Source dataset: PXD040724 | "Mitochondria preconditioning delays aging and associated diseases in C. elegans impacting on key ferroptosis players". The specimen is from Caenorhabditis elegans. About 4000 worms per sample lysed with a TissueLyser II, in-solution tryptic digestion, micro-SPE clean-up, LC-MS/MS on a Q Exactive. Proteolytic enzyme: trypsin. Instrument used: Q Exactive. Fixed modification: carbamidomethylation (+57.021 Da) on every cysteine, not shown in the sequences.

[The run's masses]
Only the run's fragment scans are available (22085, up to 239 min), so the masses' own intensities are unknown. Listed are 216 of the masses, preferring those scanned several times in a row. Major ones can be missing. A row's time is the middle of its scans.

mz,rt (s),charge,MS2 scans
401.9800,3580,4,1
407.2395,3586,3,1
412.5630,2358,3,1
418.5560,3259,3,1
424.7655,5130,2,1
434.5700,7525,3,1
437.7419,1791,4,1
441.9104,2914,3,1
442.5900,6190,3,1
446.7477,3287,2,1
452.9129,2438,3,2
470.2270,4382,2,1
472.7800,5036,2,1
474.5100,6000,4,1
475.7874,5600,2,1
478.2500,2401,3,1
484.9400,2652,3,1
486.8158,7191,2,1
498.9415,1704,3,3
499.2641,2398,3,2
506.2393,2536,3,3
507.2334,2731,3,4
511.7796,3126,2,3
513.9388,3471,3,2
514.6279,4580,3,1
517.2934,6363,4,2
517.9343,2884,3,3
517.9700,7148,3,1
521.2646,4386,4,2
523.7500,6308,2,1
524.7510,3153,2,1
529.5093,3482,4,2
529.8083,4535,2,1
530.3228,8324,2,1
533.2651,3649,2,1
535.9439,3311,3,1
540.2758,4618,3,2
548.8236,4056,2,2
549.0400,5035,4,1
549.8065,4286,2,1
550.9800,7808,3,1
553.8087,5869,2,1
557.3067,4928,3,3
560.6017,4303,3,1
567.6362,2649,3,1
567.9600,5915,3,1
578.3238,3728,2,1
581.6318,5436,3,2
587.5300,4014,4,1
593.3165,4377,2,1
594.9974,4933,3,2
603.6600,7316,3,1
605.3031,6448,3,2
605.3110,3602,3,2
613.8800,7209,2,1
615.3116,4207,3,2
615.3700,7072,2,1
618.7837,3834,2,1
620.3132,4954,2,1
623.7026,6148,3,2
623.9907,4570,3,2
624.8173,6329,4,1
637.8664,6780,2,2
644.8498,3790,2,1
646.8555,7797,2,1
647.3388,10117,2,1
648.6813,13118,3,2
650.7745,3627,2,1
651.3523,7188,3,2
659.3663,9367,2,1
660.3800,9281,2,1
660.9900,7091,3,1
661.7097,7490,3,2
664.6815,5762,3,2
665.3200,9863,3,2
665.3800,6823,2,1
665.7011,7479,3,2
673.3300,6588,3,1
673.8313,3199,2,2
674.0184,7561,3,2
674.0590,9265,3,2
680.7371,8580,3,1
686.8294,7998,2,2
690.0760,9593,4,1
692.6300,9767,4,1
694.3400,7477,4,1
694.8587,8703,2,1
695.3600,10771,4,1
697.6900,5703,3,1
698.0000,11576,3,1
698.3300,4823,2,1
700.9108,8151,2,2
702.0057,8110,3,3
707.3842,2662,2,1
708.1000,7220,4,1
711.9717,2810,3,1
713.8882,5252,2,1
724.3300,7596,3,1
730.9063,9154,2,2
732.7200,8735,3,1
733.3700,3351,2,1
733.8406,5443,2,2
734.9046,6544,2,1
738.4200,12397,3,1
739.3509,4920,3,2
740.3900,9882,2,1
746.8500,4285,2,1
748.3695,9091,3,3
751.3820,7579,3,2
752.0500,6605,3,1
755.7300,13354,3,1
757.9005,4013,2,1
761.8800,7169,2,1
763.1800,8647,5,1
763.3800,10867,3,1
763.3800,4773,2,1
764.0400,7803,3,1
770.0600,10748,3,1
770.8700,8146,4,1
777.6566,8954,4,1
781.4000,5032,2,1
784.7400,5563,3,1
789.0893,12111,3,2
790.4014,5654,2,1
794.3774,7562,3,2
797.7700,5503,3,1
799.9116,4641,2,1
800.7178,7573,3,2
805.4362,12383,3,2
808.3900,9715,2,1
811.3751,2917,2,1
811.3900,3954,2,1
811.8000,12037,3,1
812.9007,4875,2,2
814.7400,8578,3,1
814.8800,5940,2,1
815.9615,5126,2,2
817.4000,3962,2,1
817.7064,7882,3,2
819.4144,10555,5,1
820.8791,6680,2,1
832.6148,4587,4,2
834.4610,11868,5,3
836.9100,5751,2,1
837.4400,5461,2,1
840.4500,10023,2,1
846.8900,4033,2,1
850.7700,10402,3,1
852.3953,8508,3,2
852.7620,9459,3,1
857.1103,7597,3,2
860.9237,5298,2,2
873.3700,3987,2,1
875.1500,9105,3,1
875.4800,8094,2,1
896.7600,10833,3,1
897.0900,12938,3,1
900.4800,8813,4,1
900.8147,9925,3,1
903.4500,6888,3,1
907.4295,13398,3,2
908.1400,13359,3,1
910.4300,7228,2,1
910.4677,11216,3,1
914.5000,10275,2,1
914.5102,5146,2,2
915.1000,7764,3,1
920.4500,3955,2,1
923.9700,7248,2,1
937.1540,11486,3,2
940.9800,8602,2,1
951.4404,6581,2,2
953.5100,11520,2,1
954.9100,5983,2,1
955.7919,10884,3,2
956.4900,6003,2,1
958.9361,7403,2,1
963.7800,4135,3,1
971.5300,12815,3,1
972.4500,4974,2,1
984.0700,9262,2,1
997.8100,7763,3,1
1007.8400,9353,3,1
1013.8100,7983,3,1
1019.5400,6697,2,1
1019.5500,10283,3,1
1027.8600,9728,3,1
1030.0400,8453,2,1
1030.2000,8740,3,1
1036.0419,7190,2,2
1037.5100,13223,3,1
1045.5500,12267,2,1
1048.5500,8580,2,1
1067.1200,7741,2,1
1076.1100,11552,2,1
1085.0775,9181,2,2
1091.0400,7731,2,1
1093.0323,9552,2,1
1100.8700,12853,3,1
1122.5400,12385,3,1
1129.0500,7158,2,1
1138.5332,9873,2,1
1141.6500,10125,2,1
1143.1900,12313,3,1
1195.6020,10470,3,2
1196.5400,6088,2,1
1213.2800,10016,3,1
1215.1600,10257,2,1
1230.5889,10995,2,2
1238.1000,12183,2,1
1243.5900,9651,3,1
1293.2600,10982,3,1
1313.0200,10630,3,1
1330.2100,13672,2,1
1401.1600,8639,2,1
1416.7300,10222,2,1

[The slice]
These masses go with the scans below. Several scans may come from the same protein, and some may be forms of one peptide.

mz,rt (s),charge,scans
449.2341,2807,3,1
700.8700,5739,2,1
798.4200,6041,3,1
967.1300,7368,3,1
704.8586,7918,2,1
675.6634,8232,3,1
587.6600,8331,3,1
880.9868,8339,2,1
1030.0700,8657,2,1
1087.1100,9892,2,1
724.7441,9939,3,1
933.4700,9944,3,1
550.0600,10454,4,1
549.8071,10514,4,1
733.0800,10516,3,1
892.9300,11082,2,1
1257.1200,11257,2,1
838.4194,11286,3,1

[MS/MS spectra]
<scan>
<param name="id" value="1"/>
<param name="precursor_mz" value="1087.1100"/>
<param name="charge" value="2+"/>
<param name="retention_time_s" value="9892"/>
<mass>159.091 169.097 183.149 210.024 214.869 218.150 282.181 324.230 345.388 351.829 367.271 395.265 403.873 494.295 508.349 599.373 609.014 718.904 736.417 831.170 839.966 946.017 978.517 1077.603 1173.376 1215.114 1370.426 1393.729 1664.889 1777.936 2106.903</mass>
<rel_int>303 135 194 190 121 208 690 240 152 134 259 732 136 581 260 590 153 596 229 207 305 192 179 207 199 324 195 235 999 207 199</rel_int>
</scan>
Possible peptides:
#1 APIILGSKLDVEEALEYLAK isolated at M+1	fairly confident, 90%
Explained peaks: 169.097 is b2, 218.150 is y2, 282.181 is b3, 324.230 is int. PII, 367.271 is a4, 395.265 is b4, 494.295 is y4, 508.349 is b5, 718.904 is b14^2, 736.417 is y6, 839.966 is b16^2, 946.017 is y17^2, 1077.603 is p-H2O^2, 1664.889 is y15, 1777.936 is y16

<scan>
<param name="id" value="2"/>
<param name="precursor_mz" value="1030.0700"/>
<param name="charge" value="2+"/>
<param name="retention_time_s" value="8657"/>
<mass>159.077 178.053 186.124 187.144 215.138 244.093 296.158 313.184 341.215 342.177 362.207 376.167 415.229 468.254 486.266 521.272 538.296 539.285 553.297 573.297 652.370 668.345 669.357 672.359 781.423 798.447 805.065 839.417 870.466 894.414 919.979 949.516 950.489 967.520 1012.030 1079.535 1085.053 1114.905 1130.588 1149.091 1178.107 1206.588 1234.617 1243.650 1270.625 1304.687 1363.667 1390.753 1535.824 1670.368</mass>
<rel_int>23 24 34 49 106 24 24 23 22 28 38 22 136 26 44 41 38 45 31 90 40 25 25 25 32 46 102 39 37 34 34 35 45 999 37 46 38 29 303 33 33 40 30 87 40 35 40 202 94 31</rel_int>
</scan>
Possible peptides:
#1 TILNGGIFLYPPTVSAPNGK	confident, 99%
Explained peaks: 159.077 is int. SA, 186.124 is y2-H2O, 187.144 is a2, 215.138 is b2, 296.158 is int. PPT, 341.215 is int. ILN, 342.177 is int. LNGG, 415.229 is y4, 486.266 is y5, 521.272 is int. FLYP, 538.296 is b6-H2O, 539.285 is b6-NH3, 553.297 is int. PPTVSA, 573.297 is y6, 652.370 is b7-NH3, 672.359 is y7, 798.447 is b8-H2O, 870.466 is y9, 949.516 is y10-H2O, 950.489 is y10-NH3, 967.520 is y10, 1130.588 is y11

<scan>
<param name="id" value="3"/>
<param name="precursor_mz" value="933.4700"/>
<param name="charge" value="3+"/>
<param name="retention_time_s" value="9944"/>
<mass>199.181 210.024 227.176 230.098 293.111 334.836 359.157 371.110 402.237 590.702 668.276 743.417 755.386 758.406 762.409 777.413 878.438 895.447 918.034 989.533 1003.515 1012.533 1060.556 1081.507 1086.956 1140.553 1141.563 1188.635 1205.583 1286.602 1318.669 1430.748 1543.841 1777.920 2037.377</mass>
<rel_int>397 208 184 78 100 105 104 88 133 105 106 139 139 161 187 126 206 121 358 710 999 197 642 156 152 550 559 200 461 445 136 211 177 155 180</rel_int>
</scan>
Possible peptides:
#1 LLYECNPMAYIIEQAGGLATTGKER	fairly confident, 90%
Explained peaks: 199.181 is a2, 227.176 is b2, 293.111 is int. YE, 762.409 is y7, 989.533 is y10, 1003.515 is y19^2, 1060.556 is y11, 1140.553 is y21^2, 1188.635 is y12, 1286.602 is y23^2, 1430.748 is y14, 1543.841 is y15, 1777.920 is y17

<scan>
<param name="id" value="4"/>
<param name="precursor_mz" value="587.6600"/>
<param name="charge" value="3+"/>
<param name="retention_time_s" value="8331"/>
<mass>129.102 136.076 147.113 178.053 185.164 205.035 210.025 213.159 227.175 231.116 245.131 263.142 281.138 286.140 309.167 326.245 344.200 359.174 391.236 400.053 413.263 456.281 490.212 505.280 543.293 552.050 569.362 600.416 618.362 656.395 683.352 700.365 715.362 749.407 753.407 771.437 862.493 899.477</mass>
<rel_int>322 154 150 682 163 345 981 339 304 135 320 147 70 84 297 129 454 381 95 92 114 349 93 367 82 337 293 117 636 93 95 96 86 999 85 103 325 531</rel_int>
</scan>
Possible peptides:
#1 KLDVLSNELMINMLK	confident, 99%
Explained peaks: 129.102 is y1-H2O, 147.113 is y1, 359.174 is int. MIN, 391.236 is y3, 456.281 is b4, 490.212 is int. MINM, 505.280 is y4, 569.362 is b5, 618.362 is y5, 656.395 is b6, 749.407 is y6, 753.407 is b7-NH3, 862.493 is y7, 899.477 is b8

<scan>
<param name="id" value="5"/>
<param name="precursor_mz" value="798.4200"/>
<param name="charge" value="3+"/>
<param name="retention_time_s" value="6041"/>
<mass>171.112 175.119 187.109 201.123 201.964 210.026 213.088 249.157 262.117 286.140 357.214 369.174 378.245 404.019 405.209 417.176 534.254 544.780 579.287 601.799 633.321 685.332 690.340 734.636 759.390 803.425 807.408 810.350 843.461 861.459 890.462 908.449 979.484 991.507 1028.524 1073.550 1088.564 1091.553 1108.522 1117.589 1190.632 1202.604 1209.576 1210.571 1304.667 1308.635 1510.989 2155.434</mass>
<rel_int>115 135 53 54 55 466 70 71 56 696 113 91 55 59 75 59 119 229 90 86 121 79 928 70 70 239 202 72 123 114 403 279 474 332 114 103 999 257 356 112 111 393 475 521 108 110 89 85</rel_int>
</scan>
Possible peptides:
#1 IYKEIVDETVNPTSIGVETER isolated at M+1	confident, 99%
Explained peaks: 171.112 is int. IG, 175.119 is y1, 201.123 is int. TV, 249.157 is a2, 286.140 is int. PTS, 357.214 is int. SIGV, 405.209 is y3, 534.254 is y4, 544.780 is y10^2, 601.799 is y11^2, 633.321 is y5, 690.340 is y6, 803.425 is y7, 843.461 is b7-H2O, 861.459 is b7, 890.462 is y8, 991.507 is y9, 1073.550 is b9-H2O, 1088.564 is y10, 1091.553 is b9, 1190.632 is b10, 1202.604 is y11, 1304.667 is b11

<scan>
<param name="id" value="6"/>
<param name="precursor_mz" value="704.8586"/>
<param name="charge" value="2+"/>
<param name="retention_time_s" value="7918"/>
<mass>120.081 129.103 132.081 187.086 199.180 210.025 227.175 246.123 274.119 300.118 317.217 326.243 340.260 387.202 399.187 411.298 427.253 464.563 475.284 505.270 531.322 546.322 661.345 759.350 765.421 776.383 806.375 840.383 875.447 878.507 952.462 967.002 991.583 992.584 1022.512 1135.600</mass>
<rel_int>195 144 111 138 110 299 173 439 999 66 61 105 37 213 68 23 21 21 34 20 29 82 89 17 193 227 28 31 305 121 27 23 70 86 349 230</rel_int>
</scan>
Possible peptides:
#1 SWLFVDDASAGLK	confident, 99%
Explained peaks: 120.081 is F immonium, 129.103 is y1-H2O, 246.123 is a2, 274.119 is b2, 317.217 is y3, 387.202 is b3, 475.284 is y5, 546.322 is y6, 661.345 is y7, 759.350 is y8-NH3, 776.383 is y8, 875.447 is y9, 1022.512 is y10, 1135.600 is y11

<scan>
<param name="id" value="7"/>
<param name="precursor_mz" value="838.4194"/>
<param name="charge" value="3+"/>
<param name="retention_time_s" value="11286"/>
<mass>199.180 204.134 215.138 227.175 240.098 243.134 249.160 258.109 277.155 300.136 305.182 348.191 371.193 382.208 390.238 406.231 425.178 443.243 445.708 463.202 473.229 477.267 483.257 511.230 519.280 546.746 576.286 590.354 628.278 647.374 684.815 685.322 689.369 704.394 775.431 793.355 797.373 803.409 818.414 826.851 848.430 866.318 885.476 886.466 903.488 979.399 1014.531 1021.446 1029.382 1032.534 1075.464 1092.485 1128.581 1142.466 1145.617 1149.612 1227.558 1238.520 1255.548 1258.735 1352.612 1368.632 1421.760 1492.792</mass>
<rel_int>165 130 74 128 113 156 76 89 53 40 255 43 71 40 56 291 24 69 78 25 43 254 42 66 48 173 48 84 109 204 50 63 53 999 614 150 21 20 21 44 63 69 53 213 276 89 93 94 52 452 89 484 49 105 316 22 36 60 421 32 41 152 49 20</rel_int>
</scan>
Compared with scan 3, the neutral mass is about 285.15 Da lighter. The peaks in common include scan 3's b2. Moved by the same mass: scan 3's y7 to 477.267 (y5 here), y10 to 704.394 (y8 here), y12 to 903.488 (y10 here), y14 to 1145.617 (y12 here), y17 to 1492.792 (y15 here).
Possible peptides:
#1 LLYECNPMAYIIEQAGGLATTGK	confident, 99%
Explained peaks: 199.180 is a2, 204.134 is y2, 215.138 is int. IE-CO, 227.175 is b2, 240.098 is int. EQ-H2O, 243.134 is int. IE, 249.160 is int. LY-CO, 258.109 is int. EQ, 277.155 is int. LY, 300.136 is int. PMA, 305.182 is y3, 348.191 is int. AYI, 371.193 is int. IEQ, 390.238 is b3, 406.231 is y4, 443.243 is y10-H2O^2, 463.202 is int. PMAY, 477.267 is y5, 519.280 is b4, 576.286 is int. PMAYI, 590.354 is y6, 647.374 is y7, 689.369 is int. PMAYII, 704.394 is y8, 775.431 is y9, 793.355 is b6, 885.476 is y10-H2O, 886.466 is y10-NH3, 903.488 is y10, 1021.446 is b8, 1032.534 is y11, 1075.464 is b9-NH3, 1092.485 is b9, 1128.581 is y12-NH3, 1145.617 is y12, 1227.558 is a10, 1238.520 is b10-NH3, 1255.548 is b10, 1368.632 is b11, 1421.760 is y14, 1492.792 is y15

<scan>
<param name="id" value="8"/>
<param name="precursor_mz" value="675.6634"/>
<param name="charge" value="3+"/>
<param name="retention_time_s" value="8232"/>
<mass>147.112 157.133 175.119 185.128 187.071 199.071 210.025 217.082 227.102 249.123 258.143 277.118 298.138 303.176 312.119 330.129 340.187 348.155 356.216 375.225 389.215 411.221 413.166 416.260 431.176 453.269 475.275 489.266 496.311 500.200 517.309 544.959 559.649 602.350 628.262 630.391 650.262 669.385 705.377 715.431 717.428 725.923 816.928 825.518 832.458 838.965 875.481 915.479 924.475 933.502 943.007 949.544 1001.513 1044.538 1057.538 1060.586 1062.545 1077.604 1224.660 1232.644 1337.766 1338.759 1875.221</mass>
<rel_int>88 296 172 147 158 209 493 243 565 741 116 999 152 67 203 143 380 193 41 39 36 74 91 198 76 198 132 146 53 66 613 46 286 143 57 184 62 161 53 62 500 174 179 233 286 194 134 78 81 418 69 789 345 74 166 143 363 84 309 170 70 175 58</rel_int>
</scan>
Possible peptides:
#1 [+42.0106]-ASETSQFGIETDSITLQR	confident, 99%
Explained peaks: 175.119 is y1, 303.176 is y2, 312.119 is b3-H2O, 330.129 is b3, 413.166 is b4-H2O, 416.260 is y3, 431.176 is b4, 500.200 is b5-H2O, 517.309 is y4, 628.262 is b6-H2O, 630.391 is y5, 717.428 is y6, 832.458 is y7, 915.479 is y8-H2O, 933.502 is y8, 1044.538 is y9-H2O, 1062.545 is y9, 1232.644 is y11

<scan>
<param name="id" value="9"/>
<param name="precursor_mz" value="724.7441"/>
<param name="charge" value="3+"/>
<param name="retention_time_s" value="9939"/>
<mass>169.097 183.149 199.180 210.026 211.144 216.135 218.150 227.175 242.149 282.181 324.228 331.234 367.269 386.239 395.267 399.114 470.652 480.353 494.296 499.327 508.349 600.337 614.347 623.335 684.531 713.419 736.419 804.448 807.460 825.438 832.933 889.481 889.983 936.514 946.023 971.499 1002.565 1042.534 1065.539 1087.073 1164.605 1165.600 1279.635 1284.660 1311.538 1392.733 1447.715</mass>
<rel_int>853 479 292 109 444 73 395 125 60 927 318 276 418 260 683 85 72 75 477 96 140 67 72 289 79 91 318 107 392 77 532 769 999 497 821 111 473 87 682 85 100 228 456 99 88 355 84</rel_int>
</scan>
Possible peptides:
#1 APIILGSKLDVEEALEYLAK	confident, 99%
Explained peaks: 169.097 is b2, 183.149 is int. PI-CO, 199.180 is int. II-CO, 211.144 is int. PI, 216.135 is int. SK, 218.150 is y2, 227.175 is int. II, 282.181 is b3, 324.228 is int. PII, 331.234 is y3, 367.269 is a4, 386.239 is int. LGSK, 395.267 is b4, 480.353 is a5, 494.296 is y4, 508.349 is b5, 623.335 is y5, 736.419 is y6, 807.460 is y7, 832.933 is y15^2, 889.481 is y16^2, 889.983 is y16^2 M+1, 936.514 is y8, 946.023 is y17^2, 1002.565 is y18^2, 1065.539 is y9, 1164.605 is y10, 1279.635 is y11, 1392.733 is y12

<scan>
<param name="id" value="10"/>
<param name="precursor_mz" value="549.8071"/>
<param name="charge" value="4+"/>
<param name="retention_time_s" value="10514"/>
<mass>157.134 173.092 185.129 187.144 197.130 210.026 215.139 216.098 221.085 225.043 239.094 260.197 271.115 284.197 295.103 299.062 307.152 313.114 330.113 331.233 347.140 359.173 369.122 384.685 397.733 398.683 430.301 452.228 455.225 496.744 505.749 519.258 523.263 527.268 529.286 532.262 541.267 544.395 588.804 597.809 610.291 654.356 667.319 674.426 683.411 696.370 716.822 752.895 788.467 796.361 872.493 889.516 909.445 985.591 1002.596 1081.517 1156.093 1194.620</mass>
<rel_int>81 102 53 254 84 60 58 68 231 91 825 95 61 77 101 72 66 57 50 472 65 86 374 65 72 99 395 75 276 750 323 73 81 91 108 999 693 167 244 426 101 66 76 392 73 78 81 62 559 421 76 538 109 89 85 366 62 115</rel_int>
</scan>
Possible peptides:
#1 KHADASGELTALLTNMLVAIK	confident, 99%
Explained peaks: 157.134 is int. AL-CO, 173.092 is int. TA, 185.129 is int. AL, 187.144 is int. LT-CO, 197.130 is int. LT-H2O, 215.139 is int. LT, 216.098 is int. TN, 260.197 is y2, 284.197 is int. LVA, 331.233 is y3, 347.140 is int. TNM, 359.173 is int. NML, 398.683 is b8^2, 430.301 is y4, 452.228 is b4, 455.225 is b9^2, 496.744 is b10-H2O^2, 505.749 is b10^2, 523.263 is b5, 532.262 is b11-H2O^2, 541.267 is b11^2, 588.804 is b12-H2O^2, 597.809 is b12^2, 610.291 is b6, 654.356 is b13^2, 667.319 is b7, 674.426 is y6, 696.370 is b14-NH3^2, 752.895 is b15-H2O^2, 788.467 is y7, 796.361 is b8, 872.493 is y8-NH3, 889.516 is y8, 909.445 is b9, 1002.596 is y9, 1081.517 is b11, 1194.620 is b12

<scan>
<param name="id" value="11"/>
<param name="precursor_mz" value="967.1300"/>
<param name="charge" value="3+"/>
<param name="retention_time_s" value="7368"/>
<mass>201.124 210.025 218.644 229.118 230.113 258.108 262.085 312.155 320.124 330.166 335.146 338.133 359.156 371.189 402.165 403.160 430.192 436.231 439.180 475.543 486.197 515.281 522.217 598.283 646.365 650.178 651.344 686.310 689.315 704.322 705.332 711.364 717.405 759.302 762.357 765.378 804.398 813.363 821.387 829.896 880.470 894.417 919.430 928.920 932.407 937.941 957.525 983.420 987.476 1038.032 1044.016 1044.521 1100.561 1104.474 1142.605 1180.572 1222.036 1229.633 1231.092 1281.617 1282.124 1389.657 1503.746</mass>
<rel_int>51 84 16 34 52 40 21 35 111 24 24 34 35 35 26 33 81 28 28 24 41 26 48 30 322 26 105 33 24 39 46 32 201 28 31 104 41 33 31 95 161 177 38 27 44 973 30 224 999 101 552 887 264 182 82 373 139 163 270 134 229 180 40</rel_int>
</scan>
Possible peptides:
#1 SSYTTCLLVSEENDELIEVEEQRR	fairly confident, 90%
Explained peaks: 201.124 is int. EV-CO, 229.118 is int. EV, 230.113 is int. EQ-CO, 258.108 is int. EQ, 262.085 is int. TC, 320.124 is b3-H2O, 338.133 is b3, 439.180 is b4, 522.217 is b5-H2O, 765.378 is y12^2, 821.387 is y13-NH3^2, 829.896 is y13^2, 894.417 is y14^2, 928.920 is y15-H2O^2, 937.941 is y15^2, 987.476 is y16^2, 1044.016 is y17^2, 1044.521 is y17^2 M+1, 1100.561 is y18^2, 1180.572 is y19^2, 1231.092 is y20^2, 1281.617 is y21^2, 1282.124 is y21^2 M+1

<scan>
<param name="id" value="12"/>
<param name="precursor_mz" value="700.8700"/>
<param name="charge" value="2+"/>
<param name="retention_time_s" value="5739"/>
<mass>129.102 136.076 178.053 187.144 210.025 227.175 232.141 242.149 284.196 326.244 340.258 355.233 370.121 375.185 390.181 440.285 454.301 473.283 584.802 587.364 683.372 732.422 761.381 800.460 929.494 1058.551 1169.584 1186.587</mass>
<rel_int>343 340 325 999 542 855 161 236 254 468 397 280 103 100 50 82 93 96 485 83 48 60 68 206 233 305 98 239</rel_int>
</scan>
Possible peptides:
#1 TIQEEVDLQLGR	confident, 99%
Explained peaks: 187.144 is a2, 232.141 is y2, 355.233 is int. LQL, 473.283 is y4, 584.802 is y10-H2O^2, 683.372 is y6-H2O, 800.460 is y7, 929.494 is y8, 1058.551 is y9, 1169.584 is b10, 1186.587 is y10

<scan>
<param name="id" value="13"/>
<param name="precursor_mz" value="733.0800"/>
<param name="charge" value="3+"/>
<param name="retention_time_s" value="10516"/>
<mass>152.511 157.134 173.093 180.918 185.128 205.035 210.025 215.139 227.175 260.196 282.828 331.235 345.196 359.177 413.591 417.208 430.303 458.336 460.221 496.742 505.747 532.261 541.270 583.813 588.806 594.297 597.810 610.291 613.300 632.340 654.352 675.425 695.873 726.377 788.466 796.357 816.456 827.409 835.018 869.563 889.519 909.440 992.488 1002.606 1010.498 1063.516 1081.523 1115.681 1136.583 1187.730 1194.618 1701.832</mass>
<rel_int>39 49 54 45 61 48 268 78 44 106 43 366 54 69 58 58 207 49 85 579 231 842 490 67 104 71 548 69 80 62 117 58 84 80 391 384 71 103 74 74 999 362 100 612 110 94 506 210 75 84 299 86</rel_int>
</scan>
Possible peptides:
#1 KHADASGELTALLTNMLVAIK isolated at M+1	confident, 99%
Explained peaks: 157.134 is int. AL-CO, 173.093 is int. TA, 185.128 is int. AL, 215.139 is int. LT, 227.175 is int. LL, 260.196 is y2, 331.235 is y3, 359.177 is int. NML, 430.303 is y4, 460.221 is int. LTNM, 496.742 is b10-H2O^2, 505.747 is b10^2, 532.261 is b11-H2O^2, 541.270 is b11^2, 588.806 is b12-H2O^2, 597.810 is b12^2, 610.291 is b6, 654.352 is b13^2, 695.873 is b14-H2O^2, 788.466 is y7, 796.357 is b8, 827.409 is b16^2, 889.519 is y8, 909.440 is b9, 992.488 is b10-H2O, 1002.606 is y9, 1010.498 is b10, 1063.516 is b11-H2O, 1081.523 is b11, 1115.681 is y10, 1194.618 is b12

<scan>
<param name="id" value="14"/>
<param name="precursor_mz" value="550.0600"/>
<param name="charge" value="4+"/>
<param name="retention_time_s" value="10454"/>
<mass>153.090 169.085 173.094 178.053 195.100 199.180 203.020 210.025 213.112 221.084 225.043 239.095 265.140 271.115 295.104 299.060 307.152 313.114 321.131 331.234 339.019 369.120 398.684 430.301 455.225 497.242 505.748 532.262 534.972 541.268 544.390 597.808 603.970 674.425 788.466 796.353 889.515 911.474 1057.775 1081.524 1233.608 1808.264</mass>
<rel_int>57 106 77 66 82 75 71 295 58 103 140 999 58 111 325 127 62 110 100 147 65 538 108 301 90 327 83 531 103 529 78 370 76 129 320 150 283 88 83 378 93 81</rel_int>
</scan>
Possible peptides:
#1 KHADASGELTALLTNMLVAIK isolated at M+1	confident, 99%
Explained peaks: 331.234 is y3, 398.684 is b8^2, 430.301 is y4, 455.225 is b9^2, 505.748 is b10^2, 532.262 is b11-H2O^2, 541.268 is b11^2, 597.808 is b12^2, 674.425 is y6, 788.466 is y7, 796.353 is b8, 889.515 is y8, 1081.524 is b11

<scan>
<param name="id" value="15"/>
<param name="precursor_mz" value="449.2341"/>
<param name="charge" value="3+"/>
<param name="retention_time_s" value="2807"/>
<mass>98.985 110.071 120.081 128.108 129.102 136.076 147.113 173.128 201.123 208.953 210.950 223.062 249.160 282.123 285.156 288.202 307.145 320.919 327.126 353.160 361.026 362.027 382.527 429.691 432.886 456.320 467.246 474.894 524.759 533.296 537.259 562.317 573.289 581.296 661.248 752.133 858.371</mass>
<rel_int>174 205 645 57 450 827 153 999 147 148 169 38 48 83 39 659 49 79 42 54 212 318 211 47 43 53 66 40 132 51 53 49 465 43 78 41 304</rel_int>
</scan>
Possible peptides:
#1 SIPDRPYNDLR	confident, 99%
Explained peaks: 136.076 is Y immonium, 173.128 is a2, 201.123 is b2, 285.156 is b5^2, 288.202 is y2, 382.527 is y9^3, 467.246 is y7^2, 524.759 is y8^2, 573.289 is y9^2

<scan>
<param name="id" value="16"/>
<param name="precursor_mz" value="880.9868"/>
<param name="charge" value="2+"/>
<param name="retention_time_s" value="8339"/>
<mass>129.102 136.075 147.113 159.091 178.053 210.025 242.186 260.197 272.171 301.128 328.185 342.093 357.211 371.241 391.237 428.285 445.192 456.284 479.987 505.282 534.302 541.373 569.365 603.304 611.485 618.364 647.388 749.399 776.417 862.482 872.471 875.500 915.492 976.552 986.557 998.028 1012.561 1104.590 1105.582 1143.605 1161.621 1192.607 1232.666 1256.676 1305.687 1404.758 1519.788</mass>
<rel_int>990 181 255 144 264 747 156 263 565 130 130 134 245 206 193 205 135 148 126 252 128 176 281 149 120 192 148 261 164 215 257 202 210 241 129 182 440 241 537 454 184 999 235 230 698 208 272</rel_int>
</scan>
The same neutral mass as scan 4, in a different charge state and at about the same time. Recurring here: that scan's b4, b5, y1, y3, y4, y5, y6 and y7.
Possible peptides:
#1 KLDVLSNELMINMLK	confident, 99%
Explained peaks: 129.102 is y1-H2O, 147.113 is y1, 242.186 is b2, 260.197 is y2, 328.185 is int. LDV, 357.211 is b3, 391.237 is y3, 428.285 is a4, 456.284 is b4, 505.282 is y4, 541.373 is a5, 569.365 is b5, 618.364 is y5, 749.399 is y6, 862.482 is y7, 872.471 is p-NH3^2, 1012.561 is b9, 1105.582 is y9, 1143.605 is b10, 1192.607 is y10, 1256.676 is b11, 1305.687 is y11, 1404.758 is y12, 1519.788 is y13

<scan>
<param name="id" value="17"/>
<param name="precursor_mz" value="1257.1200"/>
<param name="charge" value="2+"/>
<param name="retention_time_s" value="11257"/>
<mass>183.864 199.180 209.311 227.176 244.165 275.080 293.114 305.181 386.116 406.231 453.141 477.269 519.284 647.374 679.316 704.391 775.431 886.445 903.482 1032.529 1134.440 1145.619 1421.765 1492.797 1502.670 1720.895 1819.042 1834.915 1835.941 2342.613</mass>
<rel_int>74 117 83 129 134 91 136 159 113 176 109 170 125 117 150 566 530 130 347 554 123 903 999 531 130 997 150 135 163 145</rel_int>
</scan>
The same neutral mass as scan 7, at another charge and at about the same time. Recurring here: that scan's y7, y8, y9, y10, y11, y12, y14 and y15.
Possible peptides:
#1 LLYECNPMAYIIEQAGGLATTGK	confident, 99%
Explained peaks: 199.180 is a2, 227.176 is b2, 275.080 is int. CN, 293.114 is int. YE, 305.181 is y3, 406.231 is y4, 453.141 is int. YEC, 477.269 is y5, 519.284 is b4, 647.374 is y7, 679.316 is b5, 704.391 is y8, 775.431 is y9, 903.482 is y10, 1032.529 is y11, 1145.619 is y12, 1421.765 is y14, 1492.797 is y15, 1720.895 is y17, 1834.915 is y18

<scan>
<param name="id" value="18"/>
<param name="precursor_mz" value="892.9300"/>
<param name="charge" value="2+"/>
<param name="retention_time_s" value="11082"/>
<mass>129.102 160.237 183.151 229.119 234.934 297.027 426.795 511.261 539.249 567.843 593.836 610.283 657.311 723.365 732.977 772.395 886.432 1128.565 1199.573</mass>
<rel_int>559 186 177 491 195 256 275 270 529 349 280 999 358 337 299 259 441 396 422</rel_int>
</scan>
Possible peptides:
#1 LDVEEALEYLAKYDN	confident, 99%
Explained peaks: 229.119 is b2, 539.249 is y4, 610.283 is y5, 657.311 is b6, 723.365 is y6, 886.432 is y7, 1128.565 is y9

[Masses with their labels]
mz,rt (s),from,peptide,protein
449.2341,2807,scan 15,SIPDRPYNDLR,rml-4
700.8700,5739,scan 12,TIQEEVDLQLGR,rml-4
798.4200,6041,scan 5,IYKEIVDETVNPTSIGVETER isolated at M+1,rml-4
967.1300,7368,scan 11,SSYTTCLLVSEENDELIEVEEQRR,fbp-1
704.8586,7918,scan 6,SWLFVDDASAGLK,rml-4
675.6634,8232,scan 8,[+42.0106]-ASETSQFGIETDSITLQR,fbp-1
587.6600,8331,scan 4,KLDVLSNELMINMLK,fbp-1
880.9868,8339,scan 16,KLDVLSNELMINMLK,fbp-1
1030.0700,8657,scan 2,TILNGGIFLYPPTVSAPNGK,fbp-1
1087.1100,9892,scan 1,APIILGSKLDVEEALEYLAK isolated at M+1,fbp-1
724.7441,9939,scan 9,APIILGSKLDVEEALEYLAK,fbp-1
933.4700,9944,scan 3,LLYECNPMAYIIEQAGGLATTGKER,fbp-1
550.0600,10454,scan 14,KHADASGELTALLTNMLVAIK isolated at M+1,fbp-1
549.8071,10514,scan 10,KHADASGELTALLTNMLVAIK,fbp-1
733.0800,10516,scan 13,KHADASGELTALLTNMLVAIK isolated at M+1,fbp-1
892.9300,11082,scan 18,LDVEEALEYLAKYDN,fbp-1
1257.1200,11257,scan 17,LLYECNPMAYIIEQAGGLATTGK,fbp-1
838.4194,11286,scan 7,LLYECNPMAYIIEQAGGLATTGK,fbp-1

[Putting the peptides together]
- Scans 1, 2, 3, 4, 7, 8, 9, 10, 11, 13, 14, 16, 17 and 18: 9 peptides of Fructose-1,6-bisphosphatase isozyme 2 (fbp-1, G5EBJ7). These scans cover residues 2-19, 27-47, 77-115, 260-279, 282-306 and 319-341 of its 341 residues.
- Scans 5, 6, 12 and 15: 4 peptides of dTDP-D-glucose 4,6-dehydratase (rml-4, Q17556). These scans cover residues 225-237, 265-276, 285-295 and 568-588 of its 631 residues.